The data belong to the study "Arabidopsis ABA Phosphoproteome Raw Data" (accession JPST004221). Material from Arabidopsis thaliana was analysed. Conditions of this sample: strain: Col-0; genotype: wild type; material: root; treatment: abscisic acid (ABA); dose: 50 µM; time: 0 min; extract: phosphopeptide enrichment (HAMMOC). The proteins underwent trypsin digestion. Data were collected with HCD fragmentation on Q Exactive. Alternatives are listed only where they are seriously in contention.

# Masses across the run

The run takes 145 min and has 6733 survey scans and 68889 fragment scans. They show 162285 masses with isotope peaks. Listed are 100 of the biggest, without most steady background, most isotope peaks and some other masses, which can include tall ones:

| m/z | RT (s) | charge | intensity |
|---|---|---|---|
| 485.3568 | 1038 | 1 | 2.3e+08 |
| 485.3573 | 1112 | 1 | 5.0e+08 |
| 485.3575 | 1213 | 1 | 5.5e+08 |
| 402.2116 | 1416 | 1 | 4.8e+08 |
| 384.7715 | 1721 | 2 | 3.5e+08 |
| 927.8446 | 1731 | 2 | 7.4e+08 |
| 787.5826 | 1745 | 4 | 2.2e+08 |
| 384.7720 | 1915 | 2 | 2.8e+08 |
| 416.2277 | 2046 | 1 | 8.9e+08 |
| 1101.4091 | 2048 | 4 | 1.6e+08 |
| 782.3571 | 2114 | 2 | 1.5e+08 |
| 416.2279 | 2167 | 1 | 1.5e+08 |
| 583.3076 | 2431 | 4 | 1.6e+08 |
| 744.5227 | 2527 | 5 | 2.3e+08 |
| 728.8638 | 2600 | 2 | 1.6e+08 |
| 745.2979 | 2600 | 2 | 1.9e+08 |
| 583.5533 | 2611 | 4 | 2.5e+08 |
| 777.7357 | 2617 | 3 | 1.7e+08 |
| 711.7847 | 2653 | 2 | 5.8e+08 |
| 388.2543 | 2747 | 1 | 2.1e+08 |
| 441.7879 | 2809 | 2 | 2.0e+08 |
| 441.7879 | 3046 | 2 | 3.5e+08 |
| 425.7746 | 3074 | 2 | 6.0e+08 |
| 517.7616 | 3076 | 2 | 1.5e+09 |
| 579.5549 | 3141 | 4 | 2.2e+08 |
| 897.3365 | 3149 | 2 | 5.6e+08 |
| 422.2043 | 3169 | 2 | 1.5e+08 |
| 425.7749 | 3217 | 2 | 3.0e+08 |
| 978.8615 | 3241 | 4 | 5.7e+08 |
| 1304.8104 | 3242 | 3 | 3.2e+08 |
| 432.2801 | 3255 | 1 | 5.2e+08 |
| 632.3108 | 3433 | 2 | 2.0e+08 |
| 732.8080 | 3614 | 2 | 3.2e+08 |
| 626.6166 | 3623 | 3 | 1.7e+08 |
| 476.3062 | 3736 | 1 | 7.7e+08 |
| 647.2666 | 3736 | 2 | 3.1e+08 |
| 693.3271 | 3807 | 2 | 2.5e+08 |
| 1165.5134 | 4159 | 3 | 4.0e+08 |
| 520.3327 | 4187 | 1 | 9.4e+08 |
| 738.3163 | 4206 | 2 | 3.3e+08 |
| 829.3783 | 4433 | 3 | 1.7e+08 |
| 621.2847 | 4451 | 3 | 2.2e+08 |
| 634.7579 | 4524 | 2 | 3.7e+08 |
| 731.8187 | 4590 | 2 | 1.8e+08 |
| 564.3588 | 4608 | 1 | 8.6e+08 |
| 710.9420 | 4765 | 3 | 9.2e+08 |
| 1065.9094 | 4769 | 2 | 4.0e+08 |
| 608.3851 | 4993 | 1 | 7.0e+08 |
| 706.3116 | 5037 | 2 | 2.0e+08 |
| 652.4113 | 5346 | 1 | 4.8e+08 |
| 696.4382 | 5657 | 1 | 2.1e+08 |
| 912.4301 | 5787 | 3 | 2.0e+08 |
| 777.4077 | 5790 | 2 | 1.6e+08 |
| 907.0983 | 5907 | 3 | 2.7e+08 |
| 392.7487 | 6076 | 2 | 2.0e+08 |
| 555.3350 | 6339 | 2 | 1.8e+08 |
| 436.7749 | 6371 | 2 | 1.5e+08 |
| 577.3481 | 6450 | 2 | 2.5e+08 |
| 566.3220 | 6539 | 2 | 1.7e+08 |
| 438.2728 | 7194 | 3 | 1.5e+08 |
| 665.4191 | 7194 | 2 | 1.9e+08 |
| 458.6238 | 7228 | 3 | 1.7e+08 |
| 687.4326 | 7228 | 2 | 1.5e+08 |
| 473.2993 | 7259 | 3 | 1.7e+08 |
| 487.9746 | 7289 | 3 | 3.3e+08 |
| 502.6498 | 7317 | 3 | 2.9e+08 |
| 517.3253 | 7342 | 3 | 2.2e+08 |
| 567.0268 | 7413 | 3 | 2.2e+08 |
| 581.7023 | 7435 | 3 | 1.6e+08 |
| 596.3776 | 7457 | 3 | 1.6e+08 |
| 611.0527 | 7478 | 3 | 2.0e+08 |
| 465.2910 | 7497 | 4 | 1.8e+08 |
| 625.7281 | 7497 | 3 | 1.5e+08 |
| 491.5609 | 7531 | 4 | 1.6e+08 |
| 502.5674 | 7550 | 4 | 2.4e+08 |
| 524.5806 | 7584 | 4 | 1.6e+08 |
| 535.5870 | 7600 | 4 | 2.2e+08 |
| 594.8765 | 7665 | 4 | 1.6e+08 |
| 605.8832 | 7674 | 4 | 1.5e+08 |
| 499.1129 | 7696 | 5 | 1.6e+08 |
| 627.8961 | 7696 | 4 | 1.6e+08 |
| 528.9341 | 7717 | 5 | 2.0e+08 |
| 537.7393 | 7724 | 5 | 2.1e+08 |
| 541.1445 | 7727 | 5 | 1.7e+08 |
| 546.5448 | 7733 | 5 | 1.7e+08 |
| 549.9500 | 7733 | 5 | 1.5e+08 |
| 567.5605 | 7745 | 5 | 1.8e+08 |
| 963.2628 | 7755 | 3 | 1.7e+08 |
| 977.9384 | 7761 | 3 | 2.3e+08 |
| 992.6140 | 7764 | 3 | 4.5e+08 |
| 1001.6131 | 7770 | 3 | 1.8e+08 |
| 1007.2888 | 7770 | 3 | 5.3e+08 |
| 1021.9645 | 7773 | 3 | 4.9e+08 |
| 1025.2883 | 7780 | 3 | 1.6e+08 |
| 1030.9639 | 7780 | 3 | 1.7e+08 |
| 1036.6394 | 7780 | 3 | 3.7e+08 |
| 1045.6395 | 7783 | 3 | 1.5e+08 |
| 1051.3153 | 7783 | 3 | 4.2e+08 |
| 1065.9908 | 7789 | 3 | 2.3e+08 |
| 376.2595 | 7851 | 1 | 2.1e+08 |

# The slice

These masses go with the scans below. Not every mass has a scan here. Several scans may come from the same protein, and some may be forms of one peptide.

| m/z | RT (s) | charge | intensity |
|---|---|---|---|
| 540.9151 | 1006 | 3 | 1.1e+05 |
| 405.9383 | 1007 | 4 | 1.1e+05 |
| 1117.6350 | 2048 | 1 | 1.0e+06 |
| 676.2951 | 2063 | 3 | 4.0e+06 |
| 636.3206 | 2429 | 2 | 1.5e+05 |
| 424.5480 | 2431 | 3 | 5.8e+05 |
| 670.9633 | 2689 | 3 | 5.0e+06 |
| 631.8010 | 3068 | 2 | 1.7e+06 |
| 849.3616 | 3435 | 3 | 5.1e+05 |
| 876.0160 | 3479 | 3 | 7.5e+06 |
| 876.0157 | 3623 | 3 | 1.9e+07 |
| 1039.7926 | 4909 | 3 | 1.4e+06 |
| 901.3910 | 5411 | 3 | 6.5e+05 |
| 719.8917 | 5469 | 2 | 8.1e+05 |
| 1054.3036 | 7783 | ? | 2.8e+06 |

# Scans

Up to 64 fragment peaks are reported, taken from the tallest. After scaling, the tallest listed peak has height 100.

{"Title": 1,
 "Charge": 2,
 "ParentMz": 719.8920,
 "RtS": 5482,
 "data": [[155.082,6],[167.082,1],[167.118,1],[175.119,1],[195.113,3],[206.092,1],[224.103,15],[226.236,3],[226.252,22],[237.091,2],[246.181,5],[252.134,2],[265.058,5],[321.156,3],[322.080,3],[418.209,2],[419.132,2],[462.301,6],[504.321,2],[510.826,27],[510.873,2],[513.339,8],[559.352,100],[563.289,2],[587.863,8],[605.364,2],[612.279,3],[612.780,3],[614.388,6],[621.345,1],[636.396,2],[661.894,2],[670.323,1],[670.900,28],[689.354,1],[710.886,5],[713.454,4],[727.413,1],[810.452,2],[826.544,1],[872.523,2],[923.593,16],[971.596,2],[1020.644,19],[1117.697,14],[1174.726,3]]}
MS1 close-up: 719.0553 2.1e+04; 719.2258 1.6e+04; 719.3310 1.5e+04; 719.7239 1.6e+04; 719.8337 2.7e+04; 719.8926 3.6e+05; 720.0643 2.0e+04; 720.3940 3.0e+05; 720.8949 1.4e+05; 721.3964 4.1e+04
Labelled peaks: 246.181 -> y2 | 513.339 -> y5 | 614.388 -> y6 | 713.454 -> y7 | 826.544 -> y8 | 923.593 -> y9 | 462.301 -> y9^2 | 1020.644 -> y10 | 510.826 -> y10^2 | 1117.697 -> y11 | 559.352 -> y11^2 | 1174.726 -> y12 | 587.863 -> y12^2 | 265.058 -> b2 | 322.080 -> b3 | 419.132 -> b4 | 167.082 -> b2-98 | 224.103 -> b3-98 | 321.156 -> b4-98 | 418.209 -> b5-98 | 727.413 -> b8-98 | 670.900 -> precursor-98^2 | 710.886 -> precursor-18^2 | 155.082 -> internal PG | 167.118 -> internal PP-28 | 195.113 -> internal PP | 252.134 -> internal PGP | 504.321 -> internal PPPLV | 605.364 -> internal PPPLVT
Matches: {"S(+79.97)PGPPPLVTPGIVK": 0.99}
Protein: non-specific serine/threonine protein kinase (AT9943_LOCUS3650, A0A7G2E038)

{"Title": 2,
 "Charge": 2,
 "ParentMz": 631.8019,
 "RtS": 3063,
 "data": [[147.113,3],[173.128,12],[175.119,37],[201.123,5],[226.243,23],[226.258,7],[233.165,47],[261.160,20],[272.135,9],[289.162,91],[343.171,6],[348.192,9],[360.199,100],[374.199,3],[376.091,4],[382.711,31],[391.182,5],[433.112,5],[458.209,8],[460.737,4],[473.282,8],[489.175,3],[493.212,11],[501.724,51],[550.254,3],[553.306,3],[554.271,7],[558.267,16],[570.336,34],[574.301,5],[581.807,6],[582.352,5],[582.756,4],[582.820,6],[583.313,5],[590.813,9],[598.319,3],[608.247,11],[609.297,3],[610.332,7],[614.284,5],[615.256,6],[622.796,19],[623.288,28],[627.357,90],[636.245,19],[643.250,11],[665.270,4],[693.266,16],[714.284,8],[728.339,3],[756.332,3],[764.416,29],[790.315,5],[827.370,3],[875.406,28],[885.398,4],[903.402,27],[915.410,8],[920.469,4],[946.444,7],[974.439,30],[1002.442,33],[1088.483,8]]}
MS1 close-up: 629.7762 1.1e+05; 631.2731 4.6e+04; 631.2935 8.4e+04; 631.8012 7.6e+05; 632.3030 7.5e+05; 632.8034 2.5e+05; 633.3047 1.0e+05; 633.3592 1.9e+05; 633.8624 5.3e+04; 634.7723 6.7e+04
Labelled peaks: 175.119 -> y1 | 289.162 -> y2 | 360.199 -> y3 | 473.282 -> y4 | 570.336 -> y5 | 627.357 -> y6 | 764.416 -> y7 | 382.711 -> y7^2 | 915.410 -> y8 | 458.209 -> y8^2 | 1002.442 -> y9 | 501.724 -> y9^2 | 558.267 -> y10^2 | 261.160 -> b2 | 348.192 -> b3 | 636.245 -> b5 | 693.266 -> b6 | 790.315 -> b7 | 903.402 -> b8 | 974.439 -> b9 | 1088.483 -> b10 | 272.135 -> y2-17 | 343.171 -> y3-17 | 553.306 -> y5-17 | 610.332 -> y6-17 | 374.199 -> y7-17^2 | 493.212 -> y9-17^2 | 885.398 -> b8-18 | 233.165 -> a2 | 608.247 -> a5 | 665.270 -> a6 | 875.406 -> a8 | 946.444 -> a9 | 622.796 -> precursor-18^2 | 623.288 -> precursor-17^2 | 173.128 -> internal LS-28 | 201.123 -> internal LS | 376.091 -> internal SC(+47.98)H | 433.112 -> internal SC(+47.98)HG | 489.175 -> internal LSC(+47.98)H
Matches: {"FLSC(+47.98)HGPLANR": 0.90}
Protein: Large ribosomal subunit protein uL16z (RPL10A, Q93VT9) (or a close relative)

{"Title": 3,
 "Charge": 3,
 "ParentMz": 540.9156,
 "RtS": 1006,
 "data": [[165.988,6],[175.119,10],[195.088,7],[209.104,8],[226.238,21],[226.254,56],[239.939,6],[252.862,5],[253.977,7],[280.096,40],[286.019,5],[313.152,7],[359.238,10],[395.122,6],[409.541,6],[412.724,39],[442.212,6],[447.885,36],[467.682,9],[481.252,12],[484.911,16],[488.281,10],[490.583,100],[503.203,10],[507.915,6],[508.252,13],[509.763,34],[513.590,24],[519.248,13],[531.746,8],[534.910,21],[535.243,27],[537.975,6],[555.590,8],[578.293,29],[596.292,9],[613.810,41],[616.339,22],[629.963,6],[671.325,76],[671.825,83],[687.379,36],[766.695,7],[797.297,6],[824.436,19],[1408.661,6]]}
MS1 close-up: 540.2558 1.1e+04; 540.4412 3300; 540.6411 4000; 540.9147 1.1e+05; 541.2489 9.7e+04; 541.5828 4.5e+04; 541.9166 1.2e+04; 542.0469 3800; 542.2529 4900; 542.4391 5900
Labelled peaks: 175.119 -> y1 | 359.238 -> y3 | 488.281 -> y4 | 616.339 -> y5 | 687.379 -> y6 | 824.436 -> y7 | 412.724 -> y7^2 | 481.252 -> y8^2 | 509.763 -> y9^2 | 578.293 -> y10^2 | 613.810 -> y11^2 | 409.541 -> y11^3 | 671.325 -> y12^2 | 447.885 -> y12^3 | 490.583 -> y13^3 | 280.096 -> b2 | 395.122 -> b3 | 797.297 -> b7 | 467.682 -> b8^2 | 503.203 -> b9^2 | 534.910 -> precursor-18^3 | 535.243 -> precursor-17^3 | 195.088 -> internal HG | 209.104 -> internal AH | 671.825 -> y12^2 M+1
Matches: {"C(+47.98)KDAHGHHAQEALR": 0.85}
Protein: Large ribosomal subunit protein uL16z (RPL10A, Q93VT9) (or a close relative)

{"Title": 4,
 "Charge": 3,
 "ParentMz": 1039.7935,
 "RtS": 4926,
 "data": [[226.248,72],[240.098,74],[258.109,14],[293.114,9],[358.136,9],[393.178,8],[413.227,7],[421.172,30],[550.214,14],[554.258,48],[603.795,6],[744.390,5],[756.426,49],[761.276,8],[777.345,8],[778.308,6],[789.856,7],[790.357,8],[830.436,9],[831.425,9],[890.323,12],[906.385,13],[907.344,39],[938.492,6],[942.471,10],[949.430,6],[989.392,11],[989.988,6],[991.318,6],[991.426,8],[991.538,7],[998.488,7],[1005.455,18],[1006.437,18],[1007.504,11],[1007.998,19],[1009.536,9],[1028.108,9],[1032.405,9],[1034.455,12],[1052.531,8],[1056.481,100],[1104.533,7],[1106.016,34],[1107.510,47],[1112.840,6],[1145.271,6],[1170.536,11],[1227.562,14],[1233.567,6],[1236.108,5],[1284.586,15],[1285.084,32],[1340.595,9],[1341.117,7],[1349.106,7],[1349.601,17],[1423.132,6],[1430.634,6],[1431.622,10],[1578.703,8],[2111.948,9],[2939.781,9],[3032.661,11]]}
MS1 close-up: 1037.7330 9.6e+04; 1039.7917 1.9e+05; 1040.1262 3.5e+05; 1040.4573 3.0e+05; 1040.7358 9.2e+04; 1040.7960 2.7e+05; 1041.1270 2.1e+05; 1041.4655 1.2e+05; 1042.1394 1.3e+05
Labelled peaks: 756.426 -> y7 | 1107.510 -> y10 | 554.258 -> y10^2 | 603.795 -> y11^2 | 1578.703 -> y15 | 789.856 -> y15^2 | 2111.948 -> y20 | 1056.481 -> y20^2 | 1106.016 -> y21^2 | 1170.536 -> y22^2 | 1227.562 -> y23^2 | 1284.586 -> y24^2 | 1349.106 -> y25^2 | 1430.634 -> y26^2 | 258.109 -> b2 | 421.172 -> b3 | 550.214 -> b4 | 778.308 -> b6 | 907.344 -> b7 | 413.227 -> y8-98^2 | 1009.536 -> y10-98 | 1340.595 -> y25-17^2 | 240.098 -> b2-18 | 761.276 -> b6-17 | 890.323 -> b7-17 | 989.392 -> b8-17 | 393.178 -> a3 | 293.114 -> internal YE | 358.136 -> internal ENN | 790.357 -> y15^2 M+1 | 1285.084 -> y24^2 M+1 | 1349.601 -> y25^2 M+1
Matches: {"(+42.01)-SQYENNEVPYSSVGADEVPSS(+79.97)PPKATDK": 0.85}
Protein: Probable polyamine transporter At1g31830 (At1g31830, Q9C6S5)

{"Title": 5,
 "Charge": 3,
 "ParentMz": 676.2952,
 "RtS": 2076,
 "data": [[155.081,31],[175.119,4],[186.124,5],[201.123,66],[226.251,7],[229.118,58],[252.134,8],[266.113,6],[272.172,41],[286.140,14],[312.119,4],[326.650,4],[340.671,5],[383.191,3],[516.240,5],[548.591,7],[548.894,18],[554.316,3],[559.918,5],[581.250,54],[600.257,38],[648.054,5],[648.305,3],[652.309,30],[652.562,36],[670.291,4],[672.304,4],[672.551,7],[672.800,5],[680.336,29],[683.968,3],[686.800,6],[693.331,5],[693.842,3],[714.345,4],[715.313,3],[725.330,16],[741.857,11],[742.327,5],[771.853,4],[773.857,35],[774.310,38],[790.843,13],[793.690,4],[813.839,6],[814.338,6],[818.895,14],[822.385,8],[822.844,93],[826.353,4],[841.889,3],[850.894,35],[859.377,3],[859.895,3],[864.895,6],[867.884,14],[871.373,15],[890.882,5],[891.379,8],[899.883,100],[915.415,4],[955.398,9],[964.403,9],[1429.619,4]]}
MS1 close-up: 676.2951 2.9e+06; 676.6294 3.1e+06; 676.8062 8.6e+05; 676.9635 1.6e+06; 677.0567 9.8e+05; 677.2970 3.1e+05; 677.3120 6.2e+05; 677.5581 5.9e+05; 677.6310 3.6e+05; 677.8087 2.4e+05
Labelled peaks: 175.119 -> y1 | 272.172 -> y2 | 326.650 -> y5^2 | 822.844 -> y14^2 | 871.373 -> y15^2 | 581.250 -> y15^3 | 899.883 -> y16^2 | 600.257 -> y16^3 | 964.403 -> y17^2 | 229.118 -> b2 | 286.140 -> b3 | 383.191 -> b4 | 554.316 -> y5-98 | 725.330 -> y13-98^2 | 773.857 -> y14-98^2 | 790.843 -> y14-64^2 | 813.839 -> y14-18^2 | 814.338 -> y14-17^2 | 822.385 -> y15-98^2 | 850.894 -> y16-98^2 | 867.884 -> y16-64^2 | 890.882 -> y16-18^2 | 915.415 -> y17-98^2 | 955.398 -> y17-18^2 | 201.123 -> a2 | 670.291 -> precursor-18^3 | 155.081 -> internal GP | 252.134 -> internal GPP | 891.379 -> y16-18^2 M+1
Matches: {"VEGPPPSYM(+15.99)QASDGRS(+79.97)PR": 0.90}
Protein: non-specific serine/threonine protein kinase (AT9943_LOCUS3650, A0A7G2E038)

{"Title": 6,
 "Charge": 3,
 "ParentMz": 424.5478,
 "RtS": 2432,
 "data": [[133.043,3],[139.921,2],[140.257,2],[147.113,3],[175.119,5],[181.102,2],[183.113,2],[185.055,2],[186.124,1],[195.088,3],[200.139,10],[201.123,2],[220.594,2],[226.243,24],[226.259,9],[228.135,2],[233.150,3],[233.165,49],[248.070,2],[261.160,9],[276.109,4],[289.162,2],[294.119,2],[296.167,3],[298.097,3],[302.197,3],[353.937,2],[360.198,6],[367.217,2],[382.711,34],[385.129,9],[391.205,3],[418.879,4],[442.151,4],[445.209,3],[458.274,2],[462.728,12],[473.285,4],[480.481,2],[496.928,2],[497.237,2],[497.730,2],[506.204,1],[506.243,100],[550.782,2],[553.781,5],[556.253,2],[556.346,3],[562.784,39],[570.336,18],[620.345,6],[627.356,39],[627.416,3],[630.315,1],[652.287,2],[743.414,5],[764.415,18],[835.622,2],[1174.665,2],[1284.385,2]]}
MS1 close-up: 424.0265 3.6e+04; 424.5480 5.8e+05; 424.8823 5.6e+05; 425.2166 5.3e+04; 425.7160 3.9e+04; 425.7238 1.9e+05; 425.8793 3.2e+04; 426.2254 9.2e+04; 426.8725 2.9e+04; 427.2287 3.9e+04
Against scan 2, this peptide measures about 9.03 Da heavier. The peaks in common include scan 2's y1, y2, y3, y4, y5, y6, y7 and y7^2. Shifted by that mass, divided by the ion's charge: that scan's y8^2 to 462.728, y9^2 to 506.243, y10^2 to 562.784.
Labelled peaks: 175.119 -> y1 | 289.162 -> y2 | 360.198 -> y3 | 473.285 -> y4 | 570.336 -> y5 | 627.356 -> y6 | 764.415 -> y7 | 382.711 -> y7^2 | 462.728 -> y8^2 | 506.243 -> y9^2 | 562.784 -> y10^2 | 261.160 -> b2 | 497.237 -> y9-18^2 | 497.730 -> y9-17^2 | 553.781 -> y10-18^2 | 233.165 -> a2 | 183.113 -> internal LS-18 | 195.088 -> internal HG | 201.123 -> internal LS | 248.070 -> internal SC(+57.02) | 298.097 -> internal C(+57.02)H | 385.129 -> internal SC(+57.02)H | 442.151 -> internal SC(+57.02)HG | 133.043 -> C(cam) immonium
Matches: {"FLSC(+57.02)HGPLANR": 0.99}
Protein: Large ribosomal subunit protein uL16z (RPL10A, Q93VT9) (or a close relative)

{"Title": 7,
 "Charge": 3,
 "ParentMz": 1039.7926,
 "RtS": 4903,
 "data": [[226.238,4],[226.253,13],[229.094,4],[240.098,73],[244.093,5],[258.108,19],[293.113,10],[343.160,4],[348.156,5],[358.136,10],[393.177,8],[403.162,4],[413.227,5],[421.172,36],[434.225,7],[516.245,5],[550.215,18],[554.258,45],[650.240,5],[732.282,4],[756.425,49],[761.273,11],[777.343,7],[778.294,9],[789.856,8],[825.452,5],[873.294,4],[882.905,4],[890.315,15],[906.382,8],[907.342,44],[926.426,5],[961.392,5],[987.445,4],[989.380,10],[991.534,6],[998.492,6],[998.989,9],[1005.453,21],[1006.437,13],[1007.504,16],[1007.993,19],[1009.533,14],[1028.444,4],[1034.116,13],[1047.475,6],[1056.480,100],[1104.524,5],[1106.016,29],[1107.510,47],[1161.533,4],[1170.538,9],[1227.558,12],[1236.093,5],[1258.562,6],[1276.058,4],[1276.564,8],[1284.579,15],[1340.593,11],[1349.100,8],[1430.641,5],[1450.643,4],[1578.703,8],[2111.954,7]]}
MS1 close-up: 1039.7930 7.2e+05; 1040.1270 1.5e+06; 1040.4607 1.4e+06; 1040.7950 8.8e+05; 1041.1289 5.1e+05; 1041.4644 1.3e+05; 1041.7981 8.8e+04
Same precursor as scan 4 and at about the same time. The peaks in common include scan 4's y20, y20^2, y21^2, y22^2, y23^2, y24^2, y25^2 and y26^2.
Labelled peaks: 434.225 -> y4 | 756.425 -> y7 | 1107.510 -> y10 | 554.258 -> y10^2 | 1450.643 -> y13 | 1578.703 -> y15 | 789.856 -> y15^2 | 882.905 -> y17^2 | 926.426 -> y18^2 | 2111.954 -> y20 | 1056.480 -> y20^2 | 1106.016 -> y21^2 | 1170.538 -> y22^2 | 1227.558 -> y23^2 | 1284.579 -> y24^2 | 1349.100 -> y25^2 | 1430.641 -> y26^2 | 258.108 -> b2 | 421.172 -> b3 | 550.215 -> b4 | 778.294 -> b6 | 907.342 -> b7 | 825.452 -> y8-98 | 413.227 -> y8-98^2 | 1009.533 -> y10-98 | 1047.475 -> y20-18^2 | 1161.533 -> y22-18^2 | 1276.058 -> y24-17^2 | 1340.593 -> y25-17^2 | 240.098 -> b2-18 | 403.162 -> b3-18 | 761.273 -> b6-17 | 890.315 -> b7-17 | 989.380 -> b8-17 | 393.177 -> a3 | 1034.116 -> precursor-17^3 | 229.094 -> internal NN | 244.093 -> internal EN | 293.113 -> internal YE | 343.160 -> internal NEV | 348.156 -> internal PYS | 358.136 -> internal ENN | 1276.564 -> y24-17^2 M+1
Matches: {"(+42.01)-SQYENNEVPYSSVGADEVPSS(+79.97)PPKATDK": 0.98}
Protein: Probable polyamine transporter At1g31830 (At1g31830, Q9C6S5)

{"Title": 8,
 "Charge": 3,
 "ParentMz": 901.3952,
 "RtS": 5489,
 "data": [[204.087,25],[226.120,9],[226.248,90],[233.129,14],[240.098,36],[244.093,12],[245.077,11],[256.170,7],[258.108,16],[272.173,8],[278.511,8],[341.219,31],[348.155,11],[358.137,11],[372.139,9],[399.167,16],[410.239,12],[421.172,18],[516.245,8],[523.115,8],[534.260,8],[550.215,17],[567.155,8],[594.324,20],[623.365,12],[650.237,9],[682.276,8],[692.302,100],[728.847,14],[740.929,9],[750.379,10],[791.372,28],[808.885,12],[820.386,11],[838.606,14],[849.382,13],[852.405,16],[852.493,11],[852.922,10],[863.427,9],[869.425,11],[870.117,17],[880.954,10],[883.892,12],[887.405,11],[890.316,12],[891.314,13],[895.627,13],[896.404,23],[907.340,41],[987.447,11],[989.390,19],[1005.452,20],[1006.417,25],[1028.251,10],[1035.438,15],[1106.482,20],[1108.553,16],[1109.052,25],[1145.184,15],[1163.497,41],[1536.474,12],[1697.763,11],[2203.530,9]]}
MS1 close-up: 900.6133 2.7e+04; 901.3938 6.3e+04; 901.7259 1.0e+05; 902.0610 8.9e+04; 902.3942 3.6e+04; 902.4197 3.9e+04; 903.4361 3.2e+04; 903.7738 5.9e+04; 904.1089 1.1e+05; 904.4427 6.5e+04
Against scan 7, the neutral mass is about 415.19 Da lighter. The peaks in common include scan 7's b2, b3, b4 and b7. Shifted by that mass: scan 7's y10 to 692.302 (y6 here), y13 to 1035.438 (y9 here), y15 to 1163.497 (y11 here).
Labelled peaks: 341.219 -> y3 | 692.302 -> y6 | 791.372 -> y7 | 1035.438 -> y9 | 1106.482 -> y10 | 1163.497 -> y11 | 258.108 -> b2 | 421.172 -> b3 | 550.215 -> b4 | 907.340 -> b7 | 1006.417 -> b8 | 410.239 -> y4-98 | 594.324 -> y6-98 | 240.098 -> b2-18 | 890.316 -> b7-17 | 989.390 -> b8-17 | 244.093 -> internal EN | 245.077 -> internal DE | 348.155 -> internal PYS | 358.137 -> internal ENN | 534.260 -> internal PYSSV | 891.314 -> b7-17 M+1
Matches: {"(+42.01)-SQYENNEVPYSSVGADEVPSS(+79.97)PPK": 0.85}
Protein: Probable polyamine transporter At1g31830 (At1g31830, Q9C6S5)

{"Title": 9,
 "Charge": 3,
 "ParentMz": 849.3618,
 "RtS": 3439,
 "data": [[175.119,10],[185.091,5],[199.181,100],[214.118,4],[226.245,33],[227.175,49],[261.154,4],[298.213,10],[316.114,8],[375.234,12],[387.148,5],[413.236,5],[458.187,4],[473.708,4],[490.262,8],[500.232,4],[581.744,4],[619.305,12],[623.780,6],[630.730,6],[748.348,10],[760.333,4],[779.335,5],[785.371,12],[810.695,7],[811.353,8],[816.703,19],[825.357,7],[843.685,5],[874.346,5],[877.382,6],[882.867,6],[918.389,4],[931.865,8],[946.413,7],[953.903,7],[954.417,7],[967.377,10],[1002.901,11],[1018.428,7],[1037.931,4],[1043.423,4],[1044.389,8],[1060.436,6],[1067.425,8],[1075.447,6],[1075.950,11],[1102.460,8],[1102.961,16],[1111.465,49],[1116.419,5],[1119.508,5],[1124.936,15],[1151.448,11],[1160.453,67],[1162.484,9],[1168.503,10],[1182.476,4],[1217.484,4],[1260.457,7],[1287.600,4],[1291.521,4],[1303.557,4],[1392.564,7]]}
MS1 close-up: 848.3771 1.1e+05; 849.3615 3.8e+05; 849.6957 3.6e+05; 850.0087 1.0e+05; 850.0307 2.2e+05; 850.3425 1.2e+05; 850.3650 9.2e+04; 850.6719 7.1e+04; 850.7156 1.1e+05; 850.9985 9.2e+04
Labelled peaks: 175.119 -> y1 | 375.234 -> y3 | 490.262 -> y4 | 619.305 -> y5 | 748.348 -> y6 | 877.382 -> y7 | 1044.389 -> y8 | 1260.457 -> y10 | 630.730 -> y10^2 | 874.346 -> y14^2 | 931.865 -> y15^2 | 967.377 -> y16^2 | 1002.901 -> y17^2 | 1067.425 -> y18^2 | 1124.936 -> y19^2 | 1160.453 -> y20^2 | 227.175 -> b2 | 298.213 -> b3 | 413.236 -> b4 | 946.413 -> y8-98 | 473.708 -> y8-98^2 | 1075.447 -> y9-98 | 1162.484 -> y10-98 | 581.744 -> y10-98^2 | 1291.521 -> y11-98 | 1392.564 -> y12-98 | 825.357 -> y14-98^2 | 882.867 -> y15-98^2 | 918.389 -> y16-98^2 | 953.903 -> y17-98^2 | 1018.428 -> y18-98^2 | 1075.950 -> y19-98^2 | 1116.419 -> y19-17^2 | 1111.465 -> y20-98^2 | 1151.448 -> y20-18^2 | 199.181 -> a2 | 816.703 -> precursor-98^3 | 843.685 -> precursor-17^3 | 316.114 -> internal ADE | 387.148 -> internal ADEA
Matches: {"LIADEAADKETESES(+79.97)EEEDSLR": 0.99}
Protein: DNA repair protein recA homolog 3, mitochondrial (At2g19490, Q9ZUP2)

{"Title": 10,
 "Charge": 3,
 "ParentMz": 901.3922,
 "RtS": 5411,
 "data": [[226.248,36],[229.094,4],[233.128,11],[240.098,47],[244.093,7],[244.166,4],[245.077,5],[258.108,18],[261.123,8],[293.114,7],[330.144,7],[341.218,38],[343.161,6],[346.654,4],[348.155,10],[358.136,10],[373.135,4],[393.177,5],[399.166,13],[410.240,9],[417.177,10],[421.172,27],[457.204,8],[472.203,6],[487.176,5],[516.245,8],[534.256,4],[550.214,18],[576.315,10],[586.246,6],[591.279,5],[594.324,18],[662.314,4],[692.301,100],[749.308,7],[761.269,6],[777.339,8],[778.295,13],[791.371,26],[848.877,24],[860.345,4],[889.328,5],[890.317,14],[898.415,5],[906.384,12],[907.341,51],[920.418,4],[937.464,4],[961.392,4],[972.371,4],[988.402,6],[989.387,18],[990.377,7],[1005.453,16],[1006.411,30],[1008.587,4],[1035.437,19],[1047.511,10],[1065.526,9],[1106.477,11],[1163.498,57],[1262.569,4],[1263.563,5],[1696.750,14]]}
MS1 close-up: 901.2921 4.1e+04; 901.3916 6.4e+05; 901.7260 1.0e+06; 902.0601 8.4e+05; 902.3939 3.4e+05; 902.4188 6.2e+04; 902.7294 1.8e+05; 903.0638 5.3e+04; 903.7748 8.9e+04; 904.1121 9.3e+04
The same precursor as scan 8. Shared peaks include that scan's b7, b8, y3, y6, y7, y9, y10 and y11.
Labelled peaks: 244.166 -> y2 | 341.218 -> y3 | 692.301 -> y6 | 346.654 -> y6^2 | 791.371 -> y7 | 920.418 -> y8 | 1035.437 -> y9 | 1106.477 -> y10 | 1163.498 -> y11 | 1262.569 -> y12 | 1696.750 -> y16 | 848.877 -> y16^2 | 898.415 -> y17^2 | 258.108 -> b2 | 421.172 -> b3 | 550.214 -> b4 | 778.295 -> b6 | 907.341 -> b7 | 1006.411 -> b8 | 410.240 -> y4-98 | 594.324 -> y6-98 | 937.464 -> y9-98 | 1065.526 -> y11-98 | 240.098 -> b2-18 | 761.269 -> b6-17 | 889.328 -> b7-18 | 890.317 -> b7-17 | 988.402 -> b8-18 | 989.387 -> b8-17 | 393.177 -> a3 | 229.094 -> internal NN | 233.128 -> internal PY-28 | 244.093 -> internal EN | 245.077 -> internal DE | 261.123 -> internal PY | 293.114 -> internal YE | 330.144 -> internal PYS-18 | 343.161 -> internal NEV | 348.155 -> internal PYS | 358.136 -> internal ENN | 373.135 -> internal GADE | 457.204 -> internal NNEV | 487.176 -> internal ENNE | 534.256 -> internal PYSSV | 591.279 -> internal PYSSVG | 1263.563 -> y12 M+1
Matches: {"(+42.01)-SQYENNEVPYSSVGADEVPSS(+79.97)PPK": 0.95}
Protein: Probable polyamine transporter At1g31830 (At1g31830, Q9C6S5)

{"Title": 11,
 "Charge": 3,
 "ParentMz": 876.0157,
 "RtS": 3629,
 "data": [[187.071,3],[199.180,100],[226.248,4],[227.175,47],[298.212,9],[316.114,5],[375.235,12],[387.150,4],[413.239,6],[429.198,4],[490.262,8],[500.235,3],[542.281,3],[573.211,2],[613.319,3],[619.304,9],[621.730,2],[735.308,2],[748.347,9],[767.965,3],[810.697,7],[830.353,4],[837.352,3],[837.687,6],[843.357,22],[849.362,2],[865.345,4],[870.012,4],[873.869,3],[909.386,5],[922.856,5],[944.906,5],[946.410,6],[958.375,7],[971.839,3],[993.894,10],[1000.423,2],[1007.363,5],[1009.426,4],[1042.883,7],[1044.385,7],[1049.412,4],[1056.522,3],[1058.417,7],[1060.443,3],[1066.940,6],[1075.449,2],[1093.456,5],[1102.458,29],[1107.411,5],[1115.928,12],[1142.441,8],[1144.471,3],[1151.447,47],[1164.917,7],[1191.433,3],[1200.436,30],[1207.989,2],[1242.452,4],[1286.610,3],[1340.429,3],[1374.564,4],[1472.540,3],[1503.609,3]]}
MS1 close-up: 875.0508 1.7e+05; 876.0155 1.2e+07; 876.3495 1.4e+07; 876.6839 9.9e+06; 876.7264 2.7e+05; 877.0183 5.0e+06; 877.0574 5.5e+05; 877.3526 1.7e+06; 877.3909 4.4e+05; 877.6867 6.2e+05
Against scan 9, the neutral mass is about 79.96 Da heavier. The peaks in common include scan 9's b2, b3, b4, y3, y4, y5, y6 and y8. Moved by the same mass, divided by the ion's charge: scan 9's y10 to 1340.429, y15^2 to 971.839, y16^2 to 1007.363, y17^2 to 1042.883, y18^2 to 1107.411.
Labelled peaks: 375.235 -> y3 | 490.262 -> y4 | 619.304 -> y5 | 748.347 -> y6 | 1044.385 -> y8 | 1340.429 -> y10 | 971.839 -> y15^2 | 1007.363 -> y16^2 | 1042.883 -> y17^2 | 1107.411 -> y18^2 | 1164.917 -> y19^2 | 1200.436 -> y20^2 | 227.175 -> b2 | 298.212 -> b3 | 413.239 -> b4 | 542.281 -> b5 | 613.319 -> b6 | 1056.522 -> b10 | 1286.610 -> b12 | 946.410 -> y8-98 | 1075.449 -> y9-98 | 1242.452 -> y10-98 | 621.730 -> y10-98^2 | 1472.540 -> y12-98 | 865.345 -> y14-98^2 | 922.856 -> y15-98^2 | 958.375 -> y16-98^2 | 993.894 -> y17-98^2 | 1058.417 -> y18-98^2 | 1115.928 -> y19-98^2 | 1151.447 -> y20-98^2 | 1191.433 -> y20-18^2 | 1207.989 -> y21-98^2 | 199.180 -> a2 | 843.357 -> precursor-98^3 | 870.012 -> precursor-18^3 | 187.071 -> internal AD | 316.114 -> internal ADE | 387.150 -> internal ADEA | 429.198 -> internal IADE
Matches: {"LIADEAADKETES(+79.97)ES(+79.97)EEEDSLR": 0.99}
Protein: DNA repair protein recA homolog 3, mitochondrial (At2g19490, Q9ZUP2)

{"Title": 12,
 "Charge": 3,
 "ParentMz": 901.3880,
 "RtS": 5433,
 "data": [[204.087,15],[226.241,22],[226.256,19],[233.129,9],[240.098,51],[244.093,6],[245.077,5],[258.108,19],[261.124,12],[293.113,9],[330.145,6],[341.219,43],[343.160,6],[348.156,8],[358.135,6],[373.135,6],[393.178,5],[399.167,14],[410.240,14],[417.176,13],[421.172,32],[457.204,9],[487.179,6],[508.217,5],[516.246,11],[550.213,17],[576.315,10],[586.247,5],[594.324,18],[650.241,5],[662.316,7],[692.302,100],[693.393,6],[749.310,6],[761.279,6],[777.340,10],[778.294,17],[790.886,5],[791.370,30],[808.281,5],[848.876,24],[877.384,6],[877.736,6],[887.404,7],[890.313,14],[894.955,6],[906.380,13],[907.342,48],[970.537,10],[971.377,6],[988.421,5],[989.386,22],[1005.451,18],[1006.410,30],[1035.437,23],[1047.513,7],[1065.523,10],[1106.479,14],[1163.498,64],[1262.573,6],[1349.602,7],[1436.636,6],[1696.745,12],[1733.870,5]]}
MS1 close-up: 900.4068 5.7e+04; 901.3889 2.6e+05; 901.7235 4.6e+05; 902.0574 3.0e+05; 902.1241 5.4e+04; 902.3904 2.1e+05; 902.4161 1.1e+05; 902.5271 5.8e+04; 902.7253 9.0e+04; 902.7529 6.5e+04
The same precursor as scan 10 and at about the same time. The peaks in common include scan 10's y6, y7, y9, y10, y11, y12, y16 and y16^2.
Labelled peaks: 341.219 -> y3 | 508.217 -> y4 | 692.302 -> y6 | 791.370 -> y7 | 1035.437 -> y9 | 1106.479 -> y10 | 1163.498 -> y11 | 1262.573 -> y12 | 1349.602 -> y13 | 1436.636 -> y14 | 1696.745 -> y16 | 848.876 -> y16^2 | 258.108 -> b2 | 421.172 -> b3 | 550.213 -> b4 | 778.294 -> b6 | 907.342 -> b7 | 1006.410 -> b8 | 410.240 -> y4-98 | 594.324 -> y6-98 | 693.393 -> y7-98 | 1065.523 -> y11-98 | 240.098 -> b2-18 | 761.279 -> b6-17 | 890.313 -> b7-17 | 989.386 -> b8-17 | 393.178 -> a3 | 233.129 -> internal PY-28 | 244.093 -> internal EN | 245.077 -> internal DE | 261.124 -> internal PY | 293.113 -> internal YE | 330.145 -> internal PYS-18 | 343.160 -> internal NEV | 348.156 -> internal PYS | 358.135 -> internal ENN | 373.135 -> internal GADE | 457.204 -> internal NNEV | 487.179 -> internal ENNE
Matches: {"(+42.01)-SQYENNEVPYSSVGADEVPSS(+79.97)PPK": 0.99}
Protein: Probable polyamine transporter At1g31830 (At1g31830, Q9C6S5)

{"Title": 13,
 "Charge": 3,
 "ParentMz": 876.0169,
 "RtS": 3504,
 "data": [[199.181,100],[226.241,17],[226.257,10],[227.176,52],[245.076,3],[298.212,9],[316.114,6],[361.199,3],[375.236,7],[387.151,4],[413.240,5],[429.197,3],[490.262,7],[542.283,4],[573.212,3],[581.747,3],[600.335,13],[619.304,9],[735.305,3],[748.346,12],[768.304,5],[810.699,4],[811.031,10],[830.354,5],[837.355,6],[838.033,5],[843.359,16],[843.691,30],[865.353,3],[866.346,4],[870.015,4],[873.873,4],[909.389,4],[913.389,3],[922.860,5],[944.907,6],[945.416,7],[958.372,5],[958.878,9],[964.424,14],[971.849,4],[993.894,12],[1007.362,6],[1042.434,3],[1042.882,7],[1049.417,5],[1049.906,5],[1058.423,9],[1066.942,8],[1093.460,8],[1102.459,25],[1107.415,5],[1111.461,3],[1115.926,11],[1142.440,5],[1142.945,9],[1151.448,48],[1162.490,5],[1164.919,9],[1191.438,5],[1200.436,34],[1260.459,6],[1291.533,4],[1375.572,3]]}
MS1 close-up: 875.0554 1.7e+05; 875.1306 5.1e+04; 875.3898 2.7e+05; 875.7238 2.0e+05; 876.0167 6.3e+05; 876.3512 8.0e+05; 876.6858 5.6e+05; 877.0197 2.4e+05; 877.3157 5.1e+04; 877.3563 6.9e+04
The same precursor as scan 11, but 2 min earlier. A modification may sit on another residue here, which would move the fragments between the two sites. Shared peaks include that scan's y4, y5, y6, y15^2, y16^2, y17^2, y19^2 and y20^2.
Labelled peaks: 375.236 -> y3 | 490.262 -> y4 | 619.304 -> y5 | 748.346 -> y6 | 964.424 -> y8 | 1093.460 -> y9 | 1260.459 -> y10 | 971.849 -> y15^2 | 1007.362 -> y16^2 | 1042.882 -> y17^2 | 1164.919 -> y19^2 | 1200.436 -> y20^2 | 227.176 -> b2 | 298.212 -> b3 | 413.240 -> b4 | 542.283 -> b5 | 1162.490 -> y10-98 | 581.747 -> y10-98^2 | 1291.533 -> y11-98 | 922.860 -> y15-98^2 | 958.372 -> y16-98^2 | 993.894 -> y17-98^2 | 1058.423 -> y18-98^2 | 1115.926 -> y19-98^2 | 1151.448 -> y20-98^2 | 1191.438 -> y20-18^2 | 199.181 -> a2 | 843.359 -> precursor-98^3 | 870.015 -> precursor-18^3 | 245.076 -> internal DE | 316.114 -> internal ADE | 387.151 -> internal ADEA | 429.197 -> internal IADE | 843.691 -> precursor-98^3 M+1 | 958.878 -> y16-98^2 M+1
Matches: {"LIADEAADKET(+79.97)ES(+79.97)ESEEEDSLR": 0.99}
Protein: DNA repair protein recA homolog 3, mitochondrial (At2g19490, Q9ZUP2)

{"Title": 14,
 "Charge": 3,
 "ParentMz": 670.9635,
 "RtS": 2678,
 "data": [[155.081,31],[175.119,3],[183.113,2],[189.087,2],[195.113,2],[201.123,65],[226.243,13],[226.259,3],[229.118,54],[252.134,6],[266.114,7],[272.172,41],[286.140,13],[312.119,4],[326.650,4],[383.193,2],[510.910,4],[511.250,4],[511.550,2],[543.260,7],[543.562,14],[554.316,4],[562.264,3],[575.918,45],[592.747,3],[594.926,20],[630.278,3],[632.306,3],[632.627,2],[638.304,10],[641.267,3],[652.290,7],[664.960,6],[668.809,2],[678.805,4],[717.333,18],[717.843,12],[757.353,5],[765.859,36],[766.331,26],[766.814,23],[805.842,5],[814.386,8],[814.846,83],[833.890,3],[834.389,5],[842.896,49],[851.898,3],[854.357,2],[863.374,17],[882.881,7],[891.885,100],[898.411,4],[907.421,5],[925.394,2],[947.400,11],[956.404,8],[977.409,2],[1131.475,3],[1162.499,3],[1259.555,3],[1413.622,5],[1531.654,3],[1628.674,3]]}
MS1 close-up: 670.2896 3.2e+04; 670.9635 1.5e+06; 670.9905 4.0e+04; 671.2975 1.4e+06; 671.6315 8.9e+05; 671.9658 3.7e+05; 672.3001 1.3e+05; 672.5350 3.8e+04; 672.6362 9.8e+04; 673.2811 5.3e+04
Against scan 5, this peptide measures about 16.00 Da lighter. Shared peaks include scan 5's b2, b3, b4, y1, y2 and y5^2. Moved by the same mass, divided by the ion's charge: that scan's y14^2 to 814.846, y15^2 to 863.374, y15^3 to 575.918, y16^2 to 891.885, y16^3 to 594.926.
Labelled peaks: 175.119 -> y1 | 272.172 -> y2 | 652.290 -> y5 | 326.650 -> y5^2 | 854.357 -> y7 | 925.394 -> y8 | 592.747 -> y10^2 | 1628.674 -> y14 | 814.846 -> y14^2 | 863.374 -> y15^2 | 575.918 -> y15^3 | 891.885 -> y16^2 | 594.926 -> y16^3 | 956.404 -> y17^2 | 229.118 -> b2 | 286.140 -> b3 | 383.193 -> b4 | 554.316 -> y5-98 | 668.809 -> y12-98^2 | 717.333 -> y13-98^2 | 765.859 -> y14-98^2 | 805.842 -> y14-18^2 | 814.386 -> y15-98^2 | 842.896 -> y16-98^2 | 882.881 -> y16-18^2 | 907.421 -> y17-98^2 | 947.400 -> y17-18^2 | 201.123 -> a2 | 638.304 -> precursor-98^3 | 664.960 -> precursor-18^3 | 155.081 -> internal GP | 195.113 -> internal PP | 252.134 -> internal GPP
Matches: {"VEGPPPSYMQASDGRS(+79.97)PR": 0.99}
Protein: non-specific serine/threonine protein kinase (AT9943_LOCUS3650, A0A7G2E038)

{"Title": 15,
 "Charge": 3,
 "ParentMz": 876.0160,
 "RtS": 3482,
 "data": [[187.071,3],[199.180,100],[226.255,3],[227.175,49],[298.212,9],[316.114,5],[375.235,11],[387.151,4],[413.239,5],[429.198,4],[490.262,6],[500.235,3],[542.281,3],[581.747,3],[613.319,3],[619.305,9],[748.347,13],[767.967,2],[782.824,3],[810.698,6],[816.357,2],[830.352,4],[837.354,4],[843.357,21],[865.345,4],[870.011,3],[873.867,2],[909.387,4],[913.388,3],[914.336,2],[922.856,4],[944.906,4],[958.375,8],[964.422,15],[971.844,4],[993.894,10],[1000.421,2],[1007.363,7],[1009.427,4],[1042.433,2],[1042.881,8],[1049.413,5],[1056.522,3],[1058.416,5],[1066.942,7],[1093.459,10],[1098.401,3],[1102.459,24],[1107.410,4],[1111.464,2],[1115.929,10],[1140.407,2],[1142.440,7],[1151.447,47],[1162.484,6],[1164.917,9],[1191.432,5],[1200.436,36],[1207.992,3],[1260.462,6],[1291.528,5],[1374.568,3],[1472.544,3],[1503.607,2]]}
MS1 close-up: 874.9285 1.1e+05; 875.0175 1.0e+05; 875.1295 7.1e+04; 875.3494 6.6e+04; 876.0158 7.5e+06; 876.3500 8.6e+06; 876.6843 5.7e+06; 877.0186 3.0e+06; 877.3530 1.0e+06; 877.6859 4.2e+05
Same precursor as scan 11, but 2 min earlier. A modification may sit on another residue here, which would move the fragments between the two sites. The peaks in common include scan 11's y5, y6, y15^2, y16^2, y17^2, y18^2, y19^2 and y20^2.
Labelled peaks: 375.235 -> y3 | 490.262 -> y4 | 619.305 -> y5 | 748.347 -> y6 | 964.422 -> y8 | 1093.459 -> y9 | 1260.462 -> y10 | 914.336 -> y14^2 | 971.844 -> y15^2 | 1007.363 -> y16^2 | 1042.881 -> y17^2 | 1107.410 -> y18^2 | 1164.917 -> y19^2 | 1200.436 -> y20^2 | 227.175 -> b2 | 298.212 -> b3 | 413.239 -> b4 | 542.281 -> b5 | 613.319 -> b6 | 1056.522 -> b10 | 1162.484 -> y10-98 | 581.747 -> y10-98^2 | 1291.528 -> y11-98 | 1472.544 -> y12-98 | 865.345 -> y14-98^2 | 922.856 -> y15-98^2 | 958.375 -> y16-98^2 | 993.894 -> y17-98^2 | 1058.416 -> y18-98^2 | 1098.401 -> y18-18^2 | 1115.929 -> y19-98^2 | 1151.447 -> y20-98^2 | 1191.432 -> y20-18^2 | 1207.992 -> y21-98^2 | 782.824 -> b14-98^2 | 199.180 -> a2 | 843.357 -> precursor-98^3 | 870.011 -> precursor-18^3 | 187.071 -> internal AD | 316.114 -> internal ADE | 387.151 -> internal ADEA | 429.198 -> internal IADE
Matches: {"LIADEAADKET(+79.97)ES(+79.97)ESEEEDSLR": 0.99}
Protein: DNA repair protein recA homolog 3, mitochondrial (At2g19490, Q9ZUP2)

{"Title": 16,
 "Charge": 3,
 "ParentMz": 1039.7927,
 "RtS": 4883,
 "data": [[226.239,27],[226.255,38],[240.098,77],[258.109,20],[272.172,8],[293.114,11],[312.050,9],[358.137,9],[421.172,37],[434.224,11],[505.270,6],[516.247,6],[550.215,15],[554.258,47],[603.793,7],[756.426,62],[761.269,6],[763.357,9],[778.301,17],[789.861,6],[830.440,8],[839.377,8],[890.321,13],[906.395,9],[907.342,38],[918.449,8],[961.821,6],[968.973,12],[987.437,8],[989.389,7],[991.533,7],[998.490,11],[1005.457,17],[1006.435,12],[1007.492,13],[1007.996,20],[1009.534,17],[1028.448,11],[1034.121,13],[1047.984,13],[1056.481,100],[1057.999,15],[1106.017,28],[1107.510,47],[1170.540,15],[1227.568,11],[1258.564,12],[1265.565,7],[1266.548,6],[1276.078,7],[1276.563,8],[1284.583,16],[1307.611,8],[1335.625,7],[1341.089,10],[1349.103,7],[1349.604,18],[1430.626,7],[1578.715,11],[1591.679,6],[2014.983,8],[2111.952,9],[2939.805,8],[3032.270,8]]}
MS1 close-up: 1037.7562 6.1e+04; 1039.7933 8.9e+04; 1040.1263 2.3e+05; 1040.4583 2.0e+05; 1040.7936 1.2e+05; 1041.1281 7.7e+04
Same precursor as scan 7 and at about the same time. Recurring here: that scan's y20, y20^2, y21^2, y22^2, y23^2, y24^2, y25^2 and y26^2.
Labelled peaks: 434.224 -> y4 | 756.426 -> y7 | 1107.510 -> y10 | 554.258 -> y10^2 | 603.793 -> y11^2 | 1335.625 -> y12 | 1578.715 -> y15 | 789.861 -> y15^2 | 2111.952 -> y20 | 1056.481 -> y20^2 | 1106.017 -> y21^2 | 1170.540 -> y22^2 | 1227.568 -> y23^2 | 1284.583 -> y24^2 | 1349.103 -> y25^2 | 1430.626 -> y26^2 | 258.109 -> b2 | 421.172 -> b3 | 550.215 -> b4 | 778.301 -> b6 | 907.342 -> b7 | 906.395 -> y8-17 | 1009.534 -> y10-98 | 505.270 -> y10-98^2 | 1007.492 -> y20-98^2 | 1276.078 -> y24-17^2 | 240.098 -> b2-18 | 761.269 -> b6-17 | 890.321 -> b7-17 | 989.389 -> b8-17 | 1034.121 -> precursor-17^3 | 293.114 -> internal YE | 358.137 -> internal ENN | 1007.996 -> y20-98^2 M+1 | 1349.604 -> y25^2 M+1
Matches: {"(+42.01)-SQYENNEVPYSSVGADEVPSS(+79.97)PPKATDK": 0.80, "(+42.01)-SQYENNEVPYSSVGADEVPS(+79.97)SPPKATDK": 0.15}
Protein: Probable polyamine transporter At1g31830 (At1g31830, Q9C6S5)

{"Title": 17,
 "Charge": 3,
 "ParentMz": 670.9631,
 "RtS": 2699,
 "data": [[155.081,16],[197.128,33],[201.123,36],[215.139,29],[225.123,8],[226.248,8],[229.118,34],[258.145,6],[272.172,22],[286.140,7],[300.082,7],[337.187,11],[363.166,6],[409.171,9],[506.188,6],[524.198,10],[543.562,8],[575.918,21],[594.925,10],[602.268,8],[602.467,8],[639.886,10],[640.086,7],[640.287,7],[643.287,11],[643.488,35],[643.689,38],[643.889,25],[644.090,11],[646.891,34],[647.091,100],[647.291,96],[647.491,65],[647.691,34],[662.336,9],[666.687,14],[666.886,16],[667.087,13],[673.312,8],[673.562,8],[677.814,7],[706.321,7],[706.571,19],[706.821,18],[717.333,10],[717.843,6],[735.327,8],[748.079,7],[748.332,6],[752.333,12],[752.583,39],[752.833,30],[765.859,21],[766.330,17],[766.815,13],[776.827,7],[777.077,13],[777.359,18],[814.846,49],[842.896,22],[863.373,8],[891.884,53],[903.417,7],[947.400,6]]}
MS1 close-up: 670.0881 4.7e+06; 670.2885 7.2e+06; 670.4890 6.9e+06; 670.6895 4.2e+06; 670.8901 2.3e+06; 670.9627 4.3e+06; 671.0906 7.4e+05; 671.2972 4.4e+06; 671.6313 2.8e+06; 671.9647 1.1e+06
The same precursor as scan 14 and at about the same time. Shared peaks include scan 14's b2, b3, y2, y14^2, y15^2, y15^3, y16^2 and y16^3.
Labelled peaks: 272.172 -> y2 | 814.846 -> y14^2 | 863.373 -> y15^2 | 575.918 -> y15^3 | 891.884 -> y16^2 | 594.925 -> y16^3 | 229.118 -> b2 | 286.140 -> b3 | 717.333 -> y13-98^2 | 765.859 -> y14-98^2 | 842.896 -> y16-98^2 | 947.400 -> y17-18^2 | 201.123 -> a2 | 258.145 -> a3
Matches: {"VEGPPPSYMQASDGRS(+79.97)PR": 0.70, "VEGPPPSYMQAS(+79.97)DGRSPR": 0.15}
Protein: non-specific serine/threonine protein kinase (AT9943_LOCUS3650, A0A7G2E038)

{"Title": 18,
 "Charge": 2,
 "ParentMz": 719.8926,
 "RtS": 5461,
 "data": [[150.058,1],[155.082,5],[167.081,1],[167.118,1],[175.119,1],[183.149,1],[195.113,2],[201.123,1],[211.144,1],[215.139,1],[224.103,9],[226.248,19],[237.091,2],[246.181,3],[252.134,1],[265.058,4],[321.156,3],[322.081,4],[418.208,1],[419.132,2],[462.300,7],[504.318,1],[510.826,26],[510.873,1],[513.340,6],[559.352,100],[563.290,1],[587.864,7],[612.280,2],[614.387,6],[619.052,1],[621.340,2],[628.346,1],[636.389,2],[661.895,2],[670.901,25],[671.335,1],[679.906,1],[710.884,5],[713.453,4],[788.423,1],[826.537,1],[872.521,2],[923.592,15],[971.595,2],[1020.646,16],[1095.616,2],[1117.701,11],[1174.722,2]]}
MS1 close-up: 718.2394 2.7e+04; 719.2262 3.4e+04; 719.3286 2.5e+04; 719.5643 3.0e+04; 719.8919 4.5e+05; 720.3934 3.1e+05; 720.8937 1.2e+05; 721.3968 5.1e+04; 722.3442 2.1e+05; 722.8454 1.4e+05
The same precursor as scan 1 and at about the same time. Recurring here: that scan's y9, y9^2, y10, y10^2, y11, y11^2, y12 and y12^2.
Labelled peaks: 246.181 -> y2 | 513.340 -> y5 | 614.387 -> y6 | 713.453 -> y7 | 826.537 -> y8 | 923.592 -> y9 | 462.300 -> y9^2 | 1020.646 -> y10 | 510.826 -> y10^2 | 1117.701 -> y11 | 559.352 -> y11^2 | 1174.722 -> y12 | 587.864 -> y12^2 | 636.389 -> y13^2 | 265.058 -> b2 | 322.081 -> b3 | 419.132 -> b4 | 167.081 -> b2-98 | 224.103 -> b3-98 | 321.156 -> b4-98 | 418.208 -> b5-98 | 628.346 -> b7-98 | 1095.616 -> b12-98 | 670.901 -> precursor-98^2 | 710.884 -> precursor-18^2 | 155.082 -> internal PG | 167.118 -> internal PP-28 | 183.149 -> internal PL-28 | 195.113 -> internal PP | 201.123 -> internal VT | 211.144 -> internal PL | 252.134 -> internal PGP | 504.318 -> internal PPPLV
Matches: {"S(+79.97)PGPPPLVTPGIVK": 0.99}
Protein: non-specific serine/threonine protein kinase (AT9943_LOCUS3650, A0A7G2E038)

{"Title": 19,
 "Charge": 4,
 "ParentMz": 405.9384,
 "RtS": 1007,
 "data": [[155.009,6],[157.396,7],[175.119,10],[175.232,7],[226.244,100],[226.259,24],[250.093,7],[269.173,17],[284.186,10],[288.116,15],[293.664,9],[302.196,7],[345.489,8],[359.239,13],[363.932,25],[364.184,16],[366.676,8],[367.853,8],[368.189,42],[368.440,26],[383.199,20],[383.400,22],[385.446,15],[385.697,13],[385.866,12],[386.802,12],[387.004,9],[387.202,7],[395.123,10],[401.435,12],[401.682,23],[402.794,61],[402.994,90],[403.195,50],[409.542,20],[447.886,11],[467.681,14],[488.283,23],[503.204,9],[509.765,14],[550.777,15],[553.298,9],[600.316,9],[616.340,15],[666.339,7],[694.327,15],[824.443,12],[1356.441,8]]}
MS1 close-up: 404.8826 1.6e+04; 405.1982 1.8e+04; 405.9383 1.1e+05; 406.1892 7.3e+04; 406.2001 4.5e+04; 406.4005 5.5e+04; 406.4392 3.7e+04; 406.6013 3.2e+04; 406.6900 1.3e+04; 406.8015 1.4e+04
Same neutral mass as scan 3, in a different charge state and at about the same time. The peaks in common include scan 3's y1, y3, y4, y5, y7, y9^2, y11^3 and y12^3.
Labelled peaks: 175.119 -> y1 | 359.239 -> y3 | 488.283 -> y4 | 616.340 -> y5 | 824.443 -> y7 | 509.765 -> y9^2 | 385.866 -> y10^3 | 409.542 -> y11^3 | 447.886 -> y12^3 | 368.189 -> y13^4 | 395.123 -> b3 | 467.681 -> b8^2 | 503.204 -> b9^2 | 401.435 -> precursor-18^4 | 401.682 -> precursor-17^4 | 368.440 -> y13^4 M+1
Matches: {"C(+47.98)KDAHGHHAQEALR": 0.85}
Protein: Large ribosomal subunit protein uL16z (RPL10A, Q93VT9) (or a close relative)

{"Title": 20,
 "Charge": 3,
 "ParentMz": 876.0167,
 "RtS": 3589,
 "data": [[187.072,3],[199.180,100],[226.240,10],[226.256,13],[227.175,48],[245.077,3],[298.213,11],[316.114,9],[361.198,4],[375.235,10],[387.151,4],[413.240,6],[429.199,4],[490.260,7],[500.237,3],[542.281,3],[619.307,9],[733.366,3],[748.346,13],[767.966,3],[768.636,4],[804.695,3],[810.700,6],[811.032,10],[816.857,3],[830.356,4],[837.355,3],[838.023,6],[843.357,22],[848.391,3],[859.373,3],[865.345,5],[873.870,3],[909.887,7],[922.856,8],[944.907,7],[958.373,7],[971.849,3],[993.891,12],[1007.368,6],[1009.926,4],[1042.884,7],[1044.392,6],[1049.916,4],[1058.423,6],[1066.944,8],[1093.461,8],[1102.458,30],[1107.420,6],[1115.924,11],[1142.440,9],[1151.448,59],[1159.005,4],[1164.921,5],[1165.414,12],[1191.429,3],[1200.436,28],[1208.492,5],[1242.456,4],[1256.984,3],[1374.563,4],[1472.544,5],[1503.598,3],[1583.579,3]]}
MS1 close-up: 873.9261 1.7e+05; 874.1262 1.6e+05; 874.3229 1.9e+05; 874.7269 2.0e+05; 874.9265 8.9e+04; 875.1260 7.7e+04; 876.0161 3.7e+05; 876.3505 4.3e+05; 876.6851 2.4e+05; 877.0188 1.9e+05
Same precursor as scan 13. A modification may sit on another residue here, which would move the fragments between the two sites. The peaks in common include scan 13's y4, y5, y6, y15^2, y16^2, y17^2, y19^2 and y20^2.
Labelled peaks: 375.235 -> y3 | 490.260 -> y4 | 619.307 -> y5 | 748.346 -> y6 | 1044.392 -> y8 | 971.849 -> y15^2 | 1007.368 -> y16^2 | 1042.884 -> y17^2 | 1107.420 -> y18^2 | 1164.921 -> y19^2 | 1200.436 -> y20^2 | 1256.984 -> y21^2 | 227.175 -> b2 | 298.213 -> b3 | 413.240 -> b4 | 542.281 -> b5 | 859.373 -> y7-18 | 1242.456 -> y10-98 | 1472.544 -> y12-98 | 865.345 -> y14-98^2 | 922.856 -> y15-98^2 | 958.373 -> y16-98^2 | 993.891 -> y17-98^2 | 1058.423 -> y18-98^2 | 1115.924 -> y19-98^2 | 1151.448 -> y20-98^2 | 1191.429 -> y20-18^2 | 199.180 -> a2 | 843.357 -> precursor-98^3 | 187.072 -> internal AD | 245.077 -> internal DE | 316.114 -> internal ADE | 387.151 -> internal ADEA | 429.199 -> internal IADE | 1165.414 -> y19^2 M+1
Matches: {"LIADEAADKETES(+79.97)ES(+79.97)EEEDSLR": 0.90, "LIADEAADKET(+79.97)ESES(+79.97)EEEDSLR": 0.05}
Protein: DNA repair protein recA homolog 3, mitochondrial (At2g19490, Q9ZUP2)

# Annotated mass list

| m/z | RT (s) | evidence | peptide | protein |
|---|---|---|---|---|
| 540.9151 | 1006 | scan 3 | C(+47.98)KDAHGHHAQEALR | RPL10A (or a close relative) |
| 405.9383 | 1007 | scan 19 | C(+47.98)KDAHGHHAQEALR | RPL10A (or a close relative) |
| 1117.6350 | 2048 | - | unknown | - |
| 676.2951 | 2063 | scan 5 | VEGPPPSYM(+15.99)QASDGRS(+79.97)PR | non-specific serine/threonine protein kinase (A0A7G2E038) |
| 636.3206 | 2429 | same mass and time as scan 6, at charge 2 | FLSC(+57.02)HGPLANR | RPL10A (or a close relative) |
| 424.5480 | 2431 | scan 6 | FLSC(+57.02)HGPLANR | RPL10A (or a close relative) |
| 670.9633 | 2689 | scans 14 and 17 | VEGPPPSYMQASDGRS(+79.97)PR | non-specific serine/threonine protein kinase (A0A7G2E038) |
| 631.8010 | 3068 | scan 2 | FLSC(+47.98)HGPLANR | RPL10A (or a close relative) |
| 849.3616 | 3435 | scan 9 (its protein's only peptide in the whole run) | LIADEAADKETESES(+79.97)EEEDSLR | At2g19490 (rests on one peptide) |
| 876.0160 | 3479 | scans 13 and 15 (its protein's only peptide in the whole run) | LIADEAADKET(+79.97)ES(+79.97)ESEEEDSLR | At2g19490 (rests on one peptide) |
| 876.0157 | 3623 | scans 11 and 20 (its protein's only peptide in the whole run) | LIADEAADKETES(+79.97)ES(+79.97)EEEDSLR | At2g19490 (rests on one peptide) |
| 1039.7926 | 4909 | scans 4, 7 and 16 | (+42.01)-SQYENNEVPYSSVGADEVPSS(+79.97)PPKATDK | At1g31830 |
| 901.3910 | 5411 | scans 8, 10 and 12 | (+42.01)-SQYENNEVPYSSVGADEVPSS(+79.97)PPK | At1g31830 |
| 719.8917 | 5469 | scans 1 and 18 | S(+79.97)PGPPPLVTPGIVK | non-specific serine/threonine protein kinase (A0A7G2E038) |
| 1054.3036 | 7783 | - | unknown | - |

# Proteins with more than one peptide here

- Scans 1, 5, 14, 17 and 18: 2 peptides of non-specific serine/threonine protein kinase (AT9943_LOCUS3650, A0A7G2E038). These scans cover residues 1122-1135 and 1796-1813 of its 1909 residues.
- Scans 2, 3, 6 and 19: 2 peptides of Large ribosomal subunit protein uL16z (RPL10A, Q93VT9). These scans cover residues 140-153 and 199-209 of its 220 residues. Each could also come from a close relative.
- Scans 4, 7, 8, 10, 12 and 16: 2 peptides of Probable polyamine transporter At1g31830 (At1g31830, Q9C6S5). These scans cover residues 18-45 of its 495 residues.